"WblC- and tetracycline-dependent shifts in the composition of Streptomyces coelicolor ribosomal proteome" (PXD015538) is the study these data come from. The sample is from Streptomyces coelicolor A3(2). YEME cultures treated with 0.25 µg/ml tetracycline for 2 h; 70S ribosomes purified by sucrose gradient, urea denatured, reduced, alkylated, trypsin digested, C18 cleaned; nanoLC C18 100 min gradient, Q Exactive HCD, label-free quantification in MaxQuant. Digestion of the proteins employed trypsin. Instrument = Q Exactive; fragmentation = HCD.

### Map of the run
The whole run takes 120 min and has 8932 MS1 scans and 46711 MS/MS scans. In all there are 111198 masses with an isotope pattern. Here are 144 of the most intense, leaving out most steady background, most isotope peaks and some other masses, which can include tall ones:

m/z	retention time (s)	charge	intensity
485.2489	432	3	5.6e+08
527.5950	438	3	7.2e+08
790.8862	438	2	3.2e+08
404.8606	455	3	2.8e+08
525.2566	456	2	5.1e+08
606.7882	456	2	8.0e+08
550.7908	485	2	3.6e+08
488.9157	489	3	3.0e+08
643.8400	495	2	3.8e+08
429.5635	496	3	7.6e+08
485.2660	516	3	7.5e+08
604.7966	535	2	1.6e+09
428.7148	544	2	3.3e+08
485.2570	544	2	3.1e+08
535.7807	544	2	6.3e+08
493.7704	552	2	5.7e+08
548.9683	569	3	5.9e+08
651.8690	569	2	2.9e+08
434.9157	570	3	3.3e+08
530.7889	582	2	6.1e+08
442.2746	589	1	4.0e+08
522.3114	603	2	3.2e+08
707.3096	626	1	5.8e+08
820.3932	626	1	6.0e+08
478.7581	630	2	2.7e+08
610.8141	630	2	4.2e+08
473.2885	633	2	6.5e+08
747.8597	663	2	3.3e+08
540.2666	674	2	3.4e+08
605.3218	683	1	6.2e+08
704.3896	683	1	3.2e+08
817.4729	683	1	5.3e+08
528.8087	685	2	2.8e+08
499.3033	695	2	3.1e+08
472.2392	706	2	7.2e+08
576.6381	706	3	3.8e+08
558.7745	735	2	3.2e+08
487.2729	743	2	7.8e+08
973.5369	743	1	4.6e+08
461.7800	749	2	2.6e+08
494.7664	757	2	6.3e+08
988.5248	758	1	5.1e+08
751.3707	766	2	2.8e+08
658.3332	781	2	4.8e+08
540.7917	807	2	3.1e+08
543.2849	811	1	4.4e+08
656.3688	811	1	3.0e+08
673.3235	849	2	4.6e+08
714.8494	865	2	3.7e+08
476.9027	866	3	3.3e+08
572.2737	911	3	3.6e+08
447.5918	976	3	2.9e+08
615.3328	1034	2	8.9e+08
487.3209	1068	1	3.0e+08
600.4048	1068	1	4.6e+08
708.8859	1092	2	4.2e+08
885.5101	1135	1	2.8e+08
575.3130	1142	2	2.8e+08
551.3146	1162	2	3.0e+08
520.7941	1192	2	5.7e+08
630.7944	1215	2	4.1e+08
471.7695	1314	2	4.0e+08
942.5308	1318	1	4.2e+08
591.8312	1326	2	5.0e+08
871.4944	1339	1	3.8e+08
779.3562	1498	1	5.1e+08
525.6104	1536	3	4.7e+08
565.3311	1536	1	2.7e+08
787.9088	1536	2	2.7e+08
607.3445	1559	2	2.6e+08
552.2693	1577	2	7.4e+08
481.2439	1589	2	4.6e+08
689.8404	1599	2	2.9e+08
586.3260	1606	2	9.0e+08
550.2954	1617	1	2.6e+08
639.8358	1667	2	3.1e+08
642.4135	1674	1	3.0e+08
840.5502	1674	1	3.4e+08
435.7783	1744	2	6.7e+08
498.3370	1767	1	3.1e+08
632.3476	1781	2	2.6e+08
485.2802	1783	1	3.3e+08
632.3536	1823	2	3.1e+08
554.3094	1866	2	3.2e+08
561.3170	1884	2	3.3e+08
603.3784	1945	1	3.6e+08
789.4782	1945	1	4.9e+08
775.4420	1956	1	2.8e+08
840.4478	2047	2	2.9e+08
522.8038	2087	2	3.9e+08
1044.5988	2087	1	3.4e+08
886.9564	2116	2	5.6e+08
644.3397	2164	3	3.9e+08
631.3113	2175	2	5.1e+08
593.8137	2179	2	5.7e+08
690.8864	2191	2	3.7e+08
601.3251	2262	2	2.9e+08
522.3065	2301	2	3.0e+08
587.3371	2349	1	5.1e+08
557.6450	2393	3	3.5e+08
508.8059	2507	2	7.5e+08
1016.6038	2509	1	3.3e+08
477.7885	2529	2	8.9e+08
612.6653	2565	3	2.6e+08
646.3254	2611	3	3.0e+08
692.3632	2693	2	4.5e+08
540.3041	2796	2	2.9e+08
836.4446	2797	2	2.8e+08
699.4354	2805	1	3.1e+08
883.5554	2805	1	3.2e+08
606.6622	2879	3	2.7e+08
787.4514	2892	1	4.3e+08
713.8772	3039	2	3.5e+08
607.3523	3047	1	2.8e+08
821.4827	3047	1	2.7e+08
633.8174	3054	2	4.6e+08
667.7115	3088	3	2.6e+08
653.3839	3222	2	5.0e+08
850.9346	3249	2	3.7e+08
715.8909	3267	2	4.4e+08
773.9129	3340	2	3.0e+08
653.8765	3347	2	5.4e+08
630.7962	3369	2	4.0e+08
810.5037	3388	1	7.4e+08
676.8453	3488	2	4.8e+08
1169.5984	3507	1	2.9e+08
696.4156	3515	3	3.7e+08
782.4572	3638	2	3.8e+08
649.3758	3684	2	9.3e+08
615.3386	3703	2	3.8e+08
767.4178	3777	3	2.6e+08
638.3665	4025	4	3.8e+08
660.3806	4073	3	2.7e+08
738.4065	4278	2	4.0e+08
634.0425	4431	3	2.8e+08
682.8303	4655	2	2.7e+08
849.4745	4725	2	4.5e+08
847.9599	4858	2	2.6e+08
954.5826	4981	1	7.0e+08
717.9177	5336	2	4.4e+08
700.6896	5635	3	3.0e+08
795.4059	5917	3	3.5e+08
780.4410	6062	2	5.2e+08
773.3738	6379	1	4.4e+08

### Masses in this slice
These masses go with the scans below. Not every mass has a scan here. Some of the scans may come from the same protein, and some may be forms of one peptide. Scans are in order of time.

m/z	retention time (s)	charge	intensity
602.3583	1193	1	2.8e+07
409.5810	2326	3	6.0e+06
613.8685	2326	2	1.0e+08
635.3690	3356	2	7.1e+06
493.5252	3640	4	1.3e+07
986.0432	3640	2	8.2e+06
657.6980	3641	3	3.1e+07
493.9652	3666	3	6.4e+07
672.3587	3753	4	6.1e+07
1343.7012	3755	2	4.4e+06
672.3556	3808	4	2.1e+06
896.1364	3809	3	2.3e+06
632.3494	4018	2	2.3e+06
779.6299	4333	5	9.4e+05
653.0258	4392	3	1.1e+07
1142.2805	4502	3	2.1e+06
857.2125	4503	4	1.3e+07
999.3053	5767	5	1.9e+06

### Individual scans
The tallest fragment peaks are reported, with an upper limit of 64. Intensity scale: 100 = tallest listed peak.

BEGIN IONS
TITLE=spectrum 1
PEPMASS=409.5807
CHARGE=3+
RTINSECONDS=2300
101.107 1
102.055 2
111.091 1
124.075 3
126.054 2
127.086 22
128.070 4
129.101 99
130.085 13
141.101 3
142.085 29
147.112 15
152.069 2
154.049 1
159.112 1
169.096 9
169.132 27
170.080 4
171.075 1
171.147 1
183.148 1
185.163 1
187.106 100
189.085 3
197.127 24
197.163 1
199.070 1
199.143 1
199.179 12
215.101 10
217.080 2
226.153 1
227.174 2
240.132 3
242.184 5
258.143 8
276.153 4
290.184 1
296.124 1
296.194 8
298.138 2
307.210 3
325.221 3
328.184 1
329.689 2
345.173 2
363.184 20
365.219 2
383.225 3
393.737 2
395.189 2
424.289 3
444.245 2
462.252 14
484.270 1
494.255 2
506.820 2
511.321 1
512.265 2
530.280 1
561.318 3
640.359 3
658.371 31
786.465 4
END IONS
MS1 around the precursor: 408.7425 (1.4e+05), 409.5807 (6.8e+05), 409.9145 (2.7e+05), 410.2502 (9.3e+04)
Fragment annotation:
147.112 → y1 +K
276.153 → y2 +E
363.184 → y3 +S
462.252 → y4 +V
561.318 → y5 +V
658.371 → y6 +P
329.689 → y6++
786.465 → y7 +K
393.737 → y7++
506.820 → y9++ +LL
215.101 → b2 +DV
328.184 → b3 +L
129.101 → y1-H2O
130.085 → y1-NH3
258.143 → y2-H2O
345.173 → y3-H2O
444.245 → y4-H2O
640.359 → y6-H2O
187.106 → a2
169.132 → int. PV-CO
171.147 → int. VV-CO
189.085 → int. SE-CO
197.127 → int. PV
199.070 → int. SE-H2O
199.143 → int. VV
199.179 → int. LL-CO
217.080 → int. SE
226.153 → int. KP
227.174 → int. LL
242.184 → int. LK
296.194 → int. PVV
325.221 → int. KPV
383.225 → int. PVVS
424.289 → int. KPVV
512.265 → int. PVVSE
101.107 → imm. K
102.055 → imm. E
First choice: DVLLKPVVSEK (99%)
From: Large ribosomal subunit protein uL23 (rplW, Q9L0D8)

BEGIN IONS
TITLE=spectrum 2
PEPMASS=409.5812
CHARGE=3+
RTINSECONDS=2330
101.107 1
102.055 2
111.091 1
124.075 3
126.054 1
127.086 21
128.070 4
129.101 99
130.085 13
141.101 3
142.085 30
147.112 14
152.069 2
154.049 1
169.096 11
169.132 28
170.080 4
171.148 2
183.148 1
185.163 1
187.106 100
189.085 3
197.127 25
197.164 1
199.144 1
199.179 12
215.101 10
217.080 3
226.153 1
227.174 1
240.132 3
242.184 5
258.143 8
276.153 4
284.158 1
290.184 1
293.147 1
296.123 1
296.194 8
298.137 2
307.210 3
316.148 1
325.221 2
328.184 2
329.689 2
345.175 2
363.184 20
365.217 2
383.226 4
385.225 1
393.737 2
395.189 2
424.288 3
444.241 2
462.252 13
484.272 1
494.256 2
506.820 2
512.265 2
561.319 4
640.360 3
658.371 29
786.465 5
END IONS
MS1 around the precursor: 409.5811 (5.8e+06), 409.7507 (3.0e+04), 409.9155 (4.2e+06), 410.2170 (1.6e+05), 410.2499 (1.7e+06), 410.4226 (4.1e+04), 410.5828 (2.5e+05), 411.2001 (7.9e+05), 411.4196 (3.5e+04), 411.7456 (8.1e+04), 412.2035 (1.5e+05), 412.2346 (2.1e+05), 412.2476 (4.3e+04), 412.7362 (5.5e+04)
Same precursor as scan 1. The peaks in common include that scan's y3, y4, y5, y6, y6++, y7, y7++ and y9++.
Fragment annotation:
147.112 → y1 +K
276.153 → y2 +E
363.184 → y3 +S
462.252 → y4 +V
561.319 → y5 +V
658.371 → y6 +P
329.689 → y6++
786.465 → y7 +K
393.737 → y7++
506.820 → y9++ +LL
215.101 → b2 +DV
328.184 → b3 +L
129.101 → y1-H2O
130.085 → y1-NH3
258.143 → y2-H2O
345.175 → y3-H2O
444.241 → y4-H2O
640.360 → y6-H2O
385.225 → y7-NH3++
187.106 → a2
169.132 → int. PV-CO
171.148 → int. VV-CO
189.085 → int. SE-CO
197.127 → int. PV
199.144 → int. VV
199.179 → int. LL-CO
217.080 → int. SE
226.153 → int. KP
227.174 → int. LL
242.184 → int. LK
296.194 → int. PVV
298.137 → int. VSE-H2O
316.148 → int. VSE
325.221 → int. KPV
383.226 → int. PVVS
424.288 → int. KPVV
512.265 → int. PVVSE
101.107 → imm. K
102.055 → imm. E
First choice: DVLLKPVVSEK (99%)
From: Large ribosomal subunit protein uL23 (rplW, Q9L0D8)

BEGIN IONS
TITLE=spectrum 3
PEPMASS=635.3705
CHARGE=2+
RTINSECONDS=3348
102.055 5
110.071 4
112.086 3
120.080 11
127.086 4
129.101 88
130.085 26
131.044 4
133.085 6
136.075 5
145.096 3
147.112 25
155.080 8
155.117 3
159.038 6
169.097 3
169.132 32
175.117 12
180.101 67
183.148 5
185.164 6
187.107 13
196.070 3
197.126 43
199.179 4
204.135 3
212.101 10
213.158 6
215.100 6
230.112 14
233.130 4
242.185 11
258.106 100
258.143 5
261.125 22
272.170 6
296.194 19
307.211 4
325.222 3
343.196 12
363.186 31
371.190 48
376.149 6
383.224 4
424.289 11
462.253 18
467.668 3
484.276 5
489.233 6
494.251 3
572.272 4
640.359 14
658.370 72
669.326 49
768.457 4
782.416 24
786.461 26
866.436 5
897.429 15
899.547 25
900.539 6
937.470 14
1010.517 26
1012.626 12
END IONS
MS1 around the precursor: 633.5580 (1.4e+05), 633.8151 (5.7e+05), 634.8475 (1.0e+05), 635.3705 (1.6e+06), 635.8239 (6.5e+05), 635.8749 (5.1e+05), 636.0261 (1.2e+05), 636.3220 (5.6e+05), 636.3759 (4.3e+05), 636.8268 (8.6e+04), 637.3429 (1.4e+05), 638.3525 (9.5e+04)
Against scan 2, the neutral mass is about 43.00 Da heavier. The peaks in common include that scan's y1, y3, y4, y6 and y7. Moved by the same mass: scan 2's b2 to 258.106, b3 to 371.190.
Fragment annotation:
147.112 → y1 +K
363.186 → y3 +SE
462.253 → y4 +V
658.370 → y6 +PV
786.461 → y7 +K
899.547 → y8 +L
1012.626 → y9 +L
159.038 → b1 +(+43.01)-D
258.106 → b2 +V
371.190 → b3 +L
484.276 → b4 +L
129.101 → y1-H2O
130.085 → y1-NH3
258.143 → y2-H2O
640.359 → y6-H2O
768.457 → y7-H2O
131.044 → a1
230.112 → a2
343.196 → a3
169.097 → int. VS-H2O
169.132 → int. PV-CO
185.164 → int. VL-CO
187.107 → int. VS
197.126 → int. PV
213.158 → int. VL
242.185 → int. LK
296.194 → int. PVV
325.222 → int. KPV
383.224 → int. PVVS
424.289 → int. KPVV
102.055 → imm. E
First choice: (+43.01)-DVLLKPVVSEK (90%)
From: Large ribosomal subunit protein uL23 (rplW, Q9L0D8)

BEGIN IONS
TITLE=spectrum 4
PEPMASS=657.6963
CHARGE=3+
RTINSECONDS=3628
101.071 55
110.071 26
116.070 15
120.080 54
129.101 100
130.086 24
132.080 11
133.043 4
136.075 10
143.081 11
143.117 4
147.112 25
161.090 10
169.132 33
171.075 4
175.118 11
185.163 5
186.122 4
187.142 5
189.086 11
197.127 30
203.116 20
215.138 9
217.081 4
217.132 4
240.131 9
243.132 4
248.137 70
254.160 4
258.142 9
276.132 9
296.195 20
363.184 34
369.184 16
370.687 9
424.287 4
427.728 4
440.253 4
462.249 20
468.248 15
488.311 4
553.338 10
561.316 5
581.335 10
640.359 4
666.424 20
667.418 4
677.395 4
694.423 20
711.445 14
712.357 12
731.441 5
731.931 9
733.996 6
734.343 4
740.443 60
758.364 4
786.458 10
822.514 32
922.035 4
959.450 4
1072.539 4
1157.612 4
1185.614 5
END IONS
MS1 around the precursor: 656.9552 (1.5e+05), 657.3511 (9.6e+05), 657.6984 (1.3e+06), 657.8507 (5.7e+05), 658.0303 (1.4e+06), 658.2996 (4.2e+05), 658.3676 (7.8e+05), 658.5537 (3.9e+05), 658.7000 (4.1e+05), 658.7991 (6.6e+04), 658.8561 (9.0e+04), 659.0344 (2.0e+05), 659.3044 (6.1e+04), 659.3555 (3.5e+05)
Against scan 2, this peptide measures about 744.35 Da heavier. Shared peaks include scan 2's y1, y3, y4, y5 and y7. Moved by the same mass: that scan's b2 to 959.450 (b8 here), b3 to 1072.539 (b9 here).
Fragment annotation:
147.112 → y1 +K
363.184 → y3 +SE
462.249 → y4 +V
561.316 → y5 +V
786.458 → y7 +KP
740.443 → y13++
922.035 → y16++ +FTD
276.132 → b2 +(+57.02)-AF
959.450 → b8
1072.539 → b9 +L
1185.614 → b10 +L
129.101 → y1-H2O
130.086 → y1-NH3
258.142 → y2-H2O
640.359 → y6-H2O
731.441 → y13-H2O++
731.931 → y13-NH3++
101.071 → a1
248.137 → a2
169.132 → int. PV-CO
189.086 → int. TD-CO
197.127 → int. PV
217.081 → int. TD
254.160 → int. PR
296.195 → int. PVV
369.184 → int. DPR
424.287 → int. KPVV
581.335 → int. PRDVL
694.423 → int. PRDVLL
120.080 → imm. F
First choice: (+57.02)-AFTDPRDVLLKPVVSEK (85%)
From: Large ribosomal subunit protein uL23 (rplW, Q9L0D8)

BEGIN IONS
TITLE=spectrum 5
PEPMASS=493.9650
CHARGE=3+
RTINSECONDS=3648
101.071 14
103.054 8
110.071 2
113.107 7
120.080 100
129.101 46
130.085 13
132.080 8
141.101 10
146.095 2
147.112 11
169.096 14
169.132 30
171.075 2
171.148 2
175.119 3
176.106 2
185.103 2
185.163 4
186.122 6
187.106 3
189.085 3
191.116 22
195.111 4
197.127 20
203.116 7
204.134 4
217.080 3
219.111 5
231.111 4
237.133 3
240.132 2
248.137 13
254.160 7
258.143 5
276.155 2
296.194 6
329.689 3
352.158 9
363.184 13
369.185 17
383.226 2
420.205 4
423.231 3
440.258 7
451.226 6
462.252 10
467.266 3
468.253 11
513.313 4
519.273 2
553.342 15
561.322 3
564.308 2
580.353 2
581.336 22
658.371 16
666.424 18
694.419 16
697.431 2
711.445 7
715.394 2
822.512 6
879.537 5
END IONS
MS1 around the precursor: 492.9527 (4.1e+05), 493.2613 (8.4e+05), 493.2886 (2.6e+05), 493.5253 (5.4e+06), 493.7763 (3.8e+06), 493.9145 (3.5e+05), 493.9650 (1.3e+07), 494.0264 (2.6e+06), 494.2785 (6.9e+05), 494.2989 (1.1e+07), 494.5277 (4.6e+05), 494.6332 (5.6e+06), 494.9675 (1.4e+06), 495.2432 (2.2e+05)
Against scan 2, this peptide measures about 253.15 Da heavier. Recurring here: that scan's y1, y2, y3, y4, y5, y6 and y6++. Moved by the same mass: that scan's b2 to 468.253 (b4 here), b3 to 581.336 (b5 here).
Fragment annotation:
147.112 → y1 +K
276.155 → y2 +E
363.184 → y3 +S
462.252 → y4 +V
561.322 → y5 +V
658.371 → y6 +P
329.689 → y6++
254.160 → b2 +PR
369.185 → b3 +D
468.253 → b4 +V
581.336 → b5 +L
694.419 → b6 +L
822.512 → b7 +K
129.101 → y1-H2O
130.085 → y1-NH3
258.143 → y2-H2O
237.133 → b2-NH3
352.158 → b3-NH3
451.226 → b4-NH3
564.308 → b5-NH3
440.258 → a4
553.342 → a5
666.424 → a6
296.194 → int. PVV
383.226 → int. PVVS
First choice: PRDVLLKPVVSEK (99%)
From: Large ribosomal subunit protein uL23 (rplW, Q9L0D8)

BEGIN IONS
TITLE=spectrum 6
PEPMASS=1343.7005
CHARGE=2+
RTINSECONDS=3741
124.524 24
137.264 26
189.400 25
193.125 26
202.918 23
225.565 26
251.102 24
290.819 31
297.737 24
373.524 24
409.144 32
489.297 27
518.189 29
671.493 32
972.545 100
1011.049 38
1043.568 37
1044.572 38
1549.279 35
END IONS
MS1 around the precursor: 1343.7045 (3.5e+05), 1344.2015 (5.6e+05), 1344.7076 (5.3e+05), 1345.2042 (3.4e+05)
Fragment annotation:
489.297 → y4
972.545 → y9
1043.568 → y10 +A
251.102 → b2 +SY
1044.572 → y10 isotope
First choice: SYALLDENKYTFVVAPGSNKTQIK (60%)
From: Large ribosomal subunit protein uL23 (rplW, Q9L0D8), if the peptide is right

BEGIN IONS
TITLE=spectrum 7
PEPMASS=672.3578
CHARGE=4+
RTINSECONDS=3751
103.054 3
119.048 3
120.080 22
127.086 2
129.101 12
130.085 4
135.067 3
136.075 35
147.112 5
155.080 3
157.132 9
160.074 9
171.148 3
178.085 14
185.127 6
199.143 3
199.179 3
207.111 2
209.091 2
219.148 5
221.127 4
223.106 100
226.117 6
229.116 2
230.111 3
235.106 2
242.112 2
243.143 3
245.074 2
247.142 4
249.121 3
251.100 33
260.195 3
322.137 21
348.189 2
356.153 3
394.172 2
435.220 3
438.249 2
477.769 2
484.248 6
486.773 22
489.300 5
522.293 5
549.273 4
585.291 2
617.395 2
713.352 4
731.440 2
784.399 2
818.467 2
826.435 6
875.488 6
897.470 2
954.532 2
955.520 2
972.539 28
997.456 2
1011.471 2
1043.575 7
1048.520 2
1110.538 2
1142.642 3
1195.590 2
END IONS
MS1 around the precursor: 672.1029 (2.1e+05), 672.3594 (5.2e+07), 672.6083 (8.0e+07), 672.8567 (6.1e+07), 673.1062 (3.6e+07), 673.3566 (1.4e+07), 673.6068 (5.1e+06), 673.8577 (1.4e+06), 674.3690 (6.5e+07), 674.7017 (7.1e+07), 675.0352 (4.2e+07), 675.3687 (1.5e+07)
Fragment annotation:
147.112 → y1 +K
260.195 → y2 +I
489.300 → y4 +TQ
617.395 → y5 +K
731.440 → y6 +N
818.467 → y7 +S
875.488 → y8 +G
438.249 → y8++
972.539 → y9 +P
486.773 → y9++
1043.575 → y10 +A
522.293 → y10++
1142.642 → y11 +V
251.100 → b2 +SY
322.137 → b3 +A
435.220 → b4 +L
129.101 → y1-H2O
130.085 → y1-NH3
954.532 → y9-H2O
955.520 → y9-NH3
477.769 → y9-H2O++
223.106 → a2
127.086 → int. PG-CO
155.080 → int. PG
157.132 → int. AL-CO
171.148 → int. VV-CO
185.127 → int. AL
199.143 → int. VV
207.111 → int. YA-CO
219.148 → int. FV-CO
221.127 → int. TF-CO
226.117 → int. APG
229.116 → int. LD
230.111 → int. TQ
235.106 → int. YA
242.112 → int. PGS
243.143 → int. NK
245.074 → int. DE
247.142 → int. FV
249.121 → int. TF
348.189 → int. YAL
356.153 → int. PGSN
484.248 → int. PGSNK
585.291 → int. PGSNKT
120.080 → imm. F
136.075 → imm. Y
First choice: SYALLDENKYTFVVAPGSNKTQIK (90%)
From: Large ribosomal subunit protein uL23 (rplW, Q9L0D8)

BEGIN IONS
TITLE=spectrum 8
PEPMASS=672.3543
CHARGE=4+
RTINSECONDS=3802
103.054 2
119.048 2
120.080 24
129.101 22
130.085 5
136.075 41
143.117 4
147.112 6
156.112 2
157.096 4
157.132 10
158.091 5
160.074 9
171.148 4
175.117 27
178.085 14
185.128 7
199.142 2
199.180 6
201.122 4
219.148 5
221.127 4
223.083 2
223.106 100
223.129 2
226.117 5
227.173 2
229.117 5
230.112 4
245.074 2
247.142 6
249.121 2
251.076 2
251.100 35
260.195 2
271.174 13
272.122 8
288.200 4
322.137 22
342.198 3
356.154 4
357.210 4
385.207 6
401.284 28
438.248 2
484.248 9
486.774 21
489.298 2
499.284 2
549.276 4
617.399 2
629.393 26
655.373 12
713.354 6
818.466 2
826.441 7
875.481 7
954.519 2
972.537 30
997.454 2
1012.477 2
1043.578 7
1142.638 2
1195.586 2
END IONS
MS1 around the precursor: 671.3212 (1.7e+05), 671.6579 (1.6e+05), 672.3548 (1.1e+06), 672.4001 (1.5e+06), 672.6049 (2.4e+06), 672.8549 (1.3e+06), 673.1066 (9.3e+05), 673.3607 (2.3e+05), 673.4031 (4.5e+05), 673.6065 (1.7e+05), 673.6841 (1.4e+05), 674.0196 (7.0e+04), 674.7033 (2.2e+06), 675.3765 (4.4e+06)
Same precursor as scan 7. Shared peaks include that scan's y5, y7, y8, y8++, y9, y9++, y10 and y11.
Fragment annotation:
147.112 → y1 +K
260.195 → y2 +I
489.298 → y4 +TQ
617.399 → y5 +K
818.466 → y7 +SN
875.481 → y8 +G
438.248 → y8++
972.537 → y9 +P
486.774 → y9++
1043.578 → y10 +A
1142.638 → y11 +V
251.100 → b2 +SY
322.137 → b3 +A
129.101 → y1-H2O
130.085 → y1-NH3
954.519 → y9-H2O
223.106 → a2
157.132 → int. AL-CO
171.148 → int. VV-CO
185.128 → int. AL
199.142 → int. VV
199.180 → int. LL-CO
201.122 → int. LD-CO
219.148 → int. FV-CO
221.127 → int. TF-CO
226.117 → int. APG
227.173 → int. LL
229.117 → int. LD
230.112 → int. TQ
245.074 → int. DE
247.142 → int. FV
249.121 → int. TF
342.198 → int. LLD
356.154 → int. PGSN
484.248 → int. PGSNK
120.080 → imm. F
136.075 → imm. Y
First choice: SYALLDENKYTFVVAPGSNKTQIK (90%)
From: Large ribosomal subunit protein uL23 (rplW, Q9L0D8)

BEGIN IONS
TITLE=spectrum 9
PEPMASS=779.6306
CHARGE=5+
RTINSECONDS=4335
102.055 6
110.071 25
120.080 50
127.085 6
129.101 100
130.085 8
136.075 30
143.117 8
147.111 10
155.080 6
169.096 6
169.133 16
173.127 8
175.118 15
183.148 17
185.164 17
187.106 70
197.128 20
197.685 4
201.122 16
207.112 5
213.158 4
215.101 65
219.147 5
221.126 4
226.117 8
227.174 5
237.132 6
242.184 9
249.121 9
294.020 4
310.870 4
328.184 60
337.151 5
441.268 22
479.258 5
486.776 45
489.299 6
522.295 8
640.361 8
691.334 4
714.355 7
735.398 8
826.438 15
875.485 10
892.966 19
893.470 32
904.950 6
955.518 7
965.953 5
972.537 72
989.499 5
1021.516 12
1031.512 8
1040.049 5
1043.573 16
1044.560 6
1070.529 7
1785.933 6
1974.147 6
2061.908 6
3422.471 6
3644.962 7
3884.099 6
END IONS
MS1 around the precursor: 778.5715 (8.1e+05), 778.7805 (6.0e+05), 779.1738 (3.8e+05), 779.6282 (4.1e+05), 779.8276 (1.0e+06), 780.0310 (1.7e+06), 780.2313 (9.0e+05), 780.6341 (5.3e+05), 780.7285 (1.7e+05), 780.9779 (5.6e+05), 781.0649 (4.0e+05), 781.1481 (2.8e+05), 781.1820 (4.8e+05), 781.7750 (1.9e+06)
Compared with scan 7, the neutral mass is about 1207.71 Da heavier. Shared peaks include scan 7's y1, y4, y8, y9, y9++, y10 and y10++.
Fragment annotation:
147.111 → y1 +K
489.299 → y4 +TQI
875.485 → y8
972.537 → y9 +P
486.776 → y9++
1043.573 → y10 +A
522.295 → y10++
215.101 → b2 +DV
328.184 → b3 +L
441.268 → b4 +L
129.101 → y1-H2O
130.085 → y1-NH3
242.184 → y2-H2O
955.518 → y9-NH3
187.106 → a2
127.085 → int. PG-CO
155.080 → int. PG
169.096 → int. AP
169.133 → int. PV-CO
185.164 → int. VL-CO
197.128 → int. PV
213.158 → int. VL
221.126 → int. TF-CO
226.117 → int. APG
227.174 → int. LL
249.121 → int. TF
640.361 → int. PVVSEK
102.055 → imm. E
120.080 → imm. F
136.075 → imm. Y
First choice: DVLLKPVVSEKSYALLDENKYTFVVAPGSNKTQIK (60%)
From: Large ribosomal subunit protein uL23 (rplW, Q9L0D8), if the peptide is right

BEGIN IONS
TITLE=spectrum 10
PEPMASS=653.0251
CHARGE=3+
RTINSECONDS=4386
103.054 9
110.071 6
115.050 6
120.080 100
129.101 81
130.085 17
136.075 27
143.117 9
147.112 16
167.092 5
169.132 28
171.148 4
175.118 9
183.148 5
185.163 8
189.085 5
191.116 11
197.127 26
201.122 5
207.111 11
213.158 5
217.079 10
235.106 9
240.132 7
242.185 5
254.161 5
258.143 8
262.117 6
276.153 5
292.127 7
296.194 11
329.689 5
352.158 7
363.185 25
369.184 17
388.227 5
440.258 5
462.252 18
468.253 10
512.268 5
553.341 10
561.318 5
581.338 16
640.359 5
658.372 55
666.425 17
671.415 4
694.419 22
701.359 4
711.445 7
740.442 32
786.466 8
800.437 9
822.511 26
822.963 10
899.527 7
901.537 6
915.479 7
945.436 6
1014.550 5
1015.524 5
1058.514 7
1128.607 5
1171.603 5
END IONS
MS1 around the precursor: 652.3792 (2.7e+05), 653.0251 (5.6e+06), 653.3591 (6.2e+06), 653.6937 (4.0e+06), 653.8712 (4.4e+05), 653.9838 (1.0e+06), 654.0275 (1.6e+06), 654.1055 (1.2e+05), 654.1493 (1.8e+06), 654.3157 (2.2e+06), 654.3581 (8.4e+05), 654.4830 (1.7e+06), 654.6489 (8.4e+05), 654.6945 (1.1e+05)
Relative to scan 4, this peptide measures about 14.01 Da lighter. Recurring here: scan 4's y1, y3, y4, y5, y7 and y13++. Moved by the same mass: that scan's b2 to 262.117, b8 to 945.436, b9 to 1058.514, b10 to 1171.603.
Fragment annotation:
147.112 → y1 +K
276.153 → y2 +E
363.185 → y3 +S
462.252 → y4 +V
561.318 → y5 +V
658.372 → y6 +P
329.689 → y6++
786.466 → y7 +K
740.442 → y13++
115.050 → b1 +(+43.01)-A
262.117 → b2 +F
945.436 → b8
1058.514 → b9 +L
1171.603 → b10 +L
129.101 → y1-H2O
130.085 → y1-NH3
258.143 → y2-H2O
640.359 → y6-H2O
296.194 → int. PVV
369.184 → int. DPR
468.253 → int. PRDV
512.268 → int. PVVSE
581.338 → int. PRDVL
694.419 → int. PRDVLL
120.080 → imm. F
First choice: (+43.01)-AFTDPRDVLLKPVVSEK (85%)
From: Large ribosomal subunit protein uL23 (rplW, Q9L0D8)

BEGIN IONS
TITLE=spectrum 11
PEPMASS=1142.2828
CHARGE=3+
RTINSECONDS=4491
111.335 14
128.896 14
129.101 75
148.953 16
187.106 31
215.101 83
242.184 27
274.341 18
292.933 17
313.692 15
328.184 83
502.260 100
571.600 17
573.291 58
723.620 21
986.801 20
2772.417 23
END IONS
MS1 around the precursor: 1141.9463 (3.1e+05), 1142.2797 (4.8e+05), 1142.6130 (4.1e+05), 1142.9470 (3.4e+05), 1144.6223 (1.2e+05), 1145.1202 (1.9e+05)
Fragment annotation:
502.260 → y5
573.291 → y6 +A
215.101 → b2 +DV
328.184 → b3 +L
129.101 → y1-H2O
187.106 → a2
242.184 → int. LK
First choice: DVLLKPVVSEKSYALLDENKYTFVVAPGSNK with an M+1 precursor (60%)
From: Large ribosomal subunit protein uL23 (rplW, Q9L0D8), if the peptide is right

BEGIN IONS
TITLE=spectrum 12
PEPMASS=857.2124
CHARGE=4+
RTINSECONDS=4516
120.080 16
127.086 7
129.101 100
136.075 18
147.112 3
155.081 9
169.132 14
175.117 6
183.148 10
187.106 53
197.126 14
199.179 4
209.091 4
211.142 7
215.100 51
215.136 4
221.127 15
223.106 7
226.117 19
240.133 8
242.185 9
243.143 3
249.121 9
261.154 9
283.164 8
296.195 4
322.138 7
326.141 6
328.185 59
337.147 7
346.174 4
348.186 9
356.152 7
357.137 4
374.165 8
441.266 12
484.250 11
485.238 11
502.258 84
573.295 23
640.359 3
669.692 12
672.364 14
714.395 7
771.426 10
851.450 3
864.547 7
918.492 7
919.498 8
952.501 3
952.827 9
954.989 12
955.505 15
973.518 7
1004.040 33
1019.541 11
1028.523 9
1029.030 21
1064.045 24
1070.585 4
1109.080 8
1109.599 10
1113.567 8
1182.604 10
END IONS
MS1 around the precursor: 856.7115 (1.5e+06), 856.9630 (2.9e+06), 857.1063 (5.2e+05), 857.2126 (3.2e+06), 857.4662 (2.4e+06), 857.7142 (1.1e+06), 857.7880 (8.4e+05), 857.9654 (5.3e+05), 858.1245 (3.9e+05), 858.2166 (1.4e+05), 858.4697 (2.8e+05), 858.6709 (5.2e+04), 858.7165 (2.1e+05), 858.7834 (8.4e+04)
Fragment annotation:
147.112 → y1 +K
261.154 → y2 +N
348.186 → y3 +S
502.258 → y5 +PG
573.295 → y6 +A
672.364 → y7 +V
771.426 → y8 +V
918.492 → y9 +F
1019.541 → y10 +T
1182.604 → y11 +Y
952.501 → y26+++
1070.585 → y29+++ +LLK
215.100 → b2 +DV
328.185 → b3 +L
441.266 → b4 +L
864.547 → b8
129.101 → y1-H2O
243.143 → y2-H2O
484.250 → y5-H2O
485.238 → y5-NH3
187.106 → a2
127.086 → int. PG-CO
155.081 → int. PG
169.132 → int. PV-CO
197.126 → int. PV
221.127 → int. TF-CO
226.117 → int. APG
242.185 → int. LK
249.121 → int. TF
296.195 → int. PVV
322.138 → int. SYA
356.152 → int. PGSN
640.359 → int. PVVSEK
120.080 → imm. F
136.075 → imm. Y
919.498 → y9 isotope
952.827 → y26+++ isotope
First choice: DVLLKPVVSEKSYALLDENKYTFVVAPGSNK with an M+2 precursor (95%)
From: Large ribosomal subunit protein uL23 (rplW, Q9L0D8)

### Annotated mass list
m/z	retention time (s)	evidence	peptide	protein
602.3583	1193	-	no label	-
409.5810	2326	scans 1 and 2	DVLLKPVVSEK	rplW
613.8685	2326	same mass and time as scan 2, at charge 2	DVLLKPVVSEK	rplW
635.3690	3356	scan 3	(+43.01)-DVLLKPVVSEK	rplW
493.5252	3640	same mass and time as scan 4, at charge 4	(+57.02)-AFTDPRDVLLKPVVSEK	rplW
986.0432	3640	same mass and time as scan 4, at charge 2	(+57.02)-AFTDPRDVLLKPVVSEK	rplW
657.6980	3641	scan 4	(+57.02)-AFTDPRDVLLKPVVSEK	rplW
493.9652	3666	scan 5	PRDVLLKPVVSEK	rplW
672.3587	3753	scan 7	SYALLDENKYTFVVAPGSNKTQIK	rplW
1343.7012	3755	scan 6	SYALLDENKYTFVVAPGSNKTQIK (uncertain)	rplW, if the peptide is right
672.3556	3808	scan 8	SYALLDENKYTFVVAPGSNKTQIK	rplW
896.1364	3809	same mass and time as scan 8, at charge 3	SYALLDENKYTFVVAPGSNKTQIK	rplW
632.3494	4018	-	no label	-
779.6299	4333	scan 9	DVLLKPVVSEKSYALLDENKYTFVVAPGSNKTQIK (uncertain)	rplW, if the peptide is right
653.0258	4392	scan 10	(+43.01)-AFTDPRDVLLKPVVSEK	rplW
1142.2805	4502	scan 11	DVLLKPVVSEKSYALLDENKYTFVVAPGSNK with an M+1 precursor (uncertain)	rplW, if the peptide is right
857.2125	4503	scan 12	DVLLKPVVSEKSYALLDENKYTFVVAPGSNK with an M+2 precursor	rplW
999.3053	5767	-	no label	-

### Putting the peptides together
- Scans 1, 2, 3, 4, 5, 7, 8, 10 and 12: 5 peptides of Large ribosomal subunit protein uL23 (rplW, Q9L0D8). These scans cover residues 42-82 of its 139 residues. Scans 6, 9 and 11 may belong here too.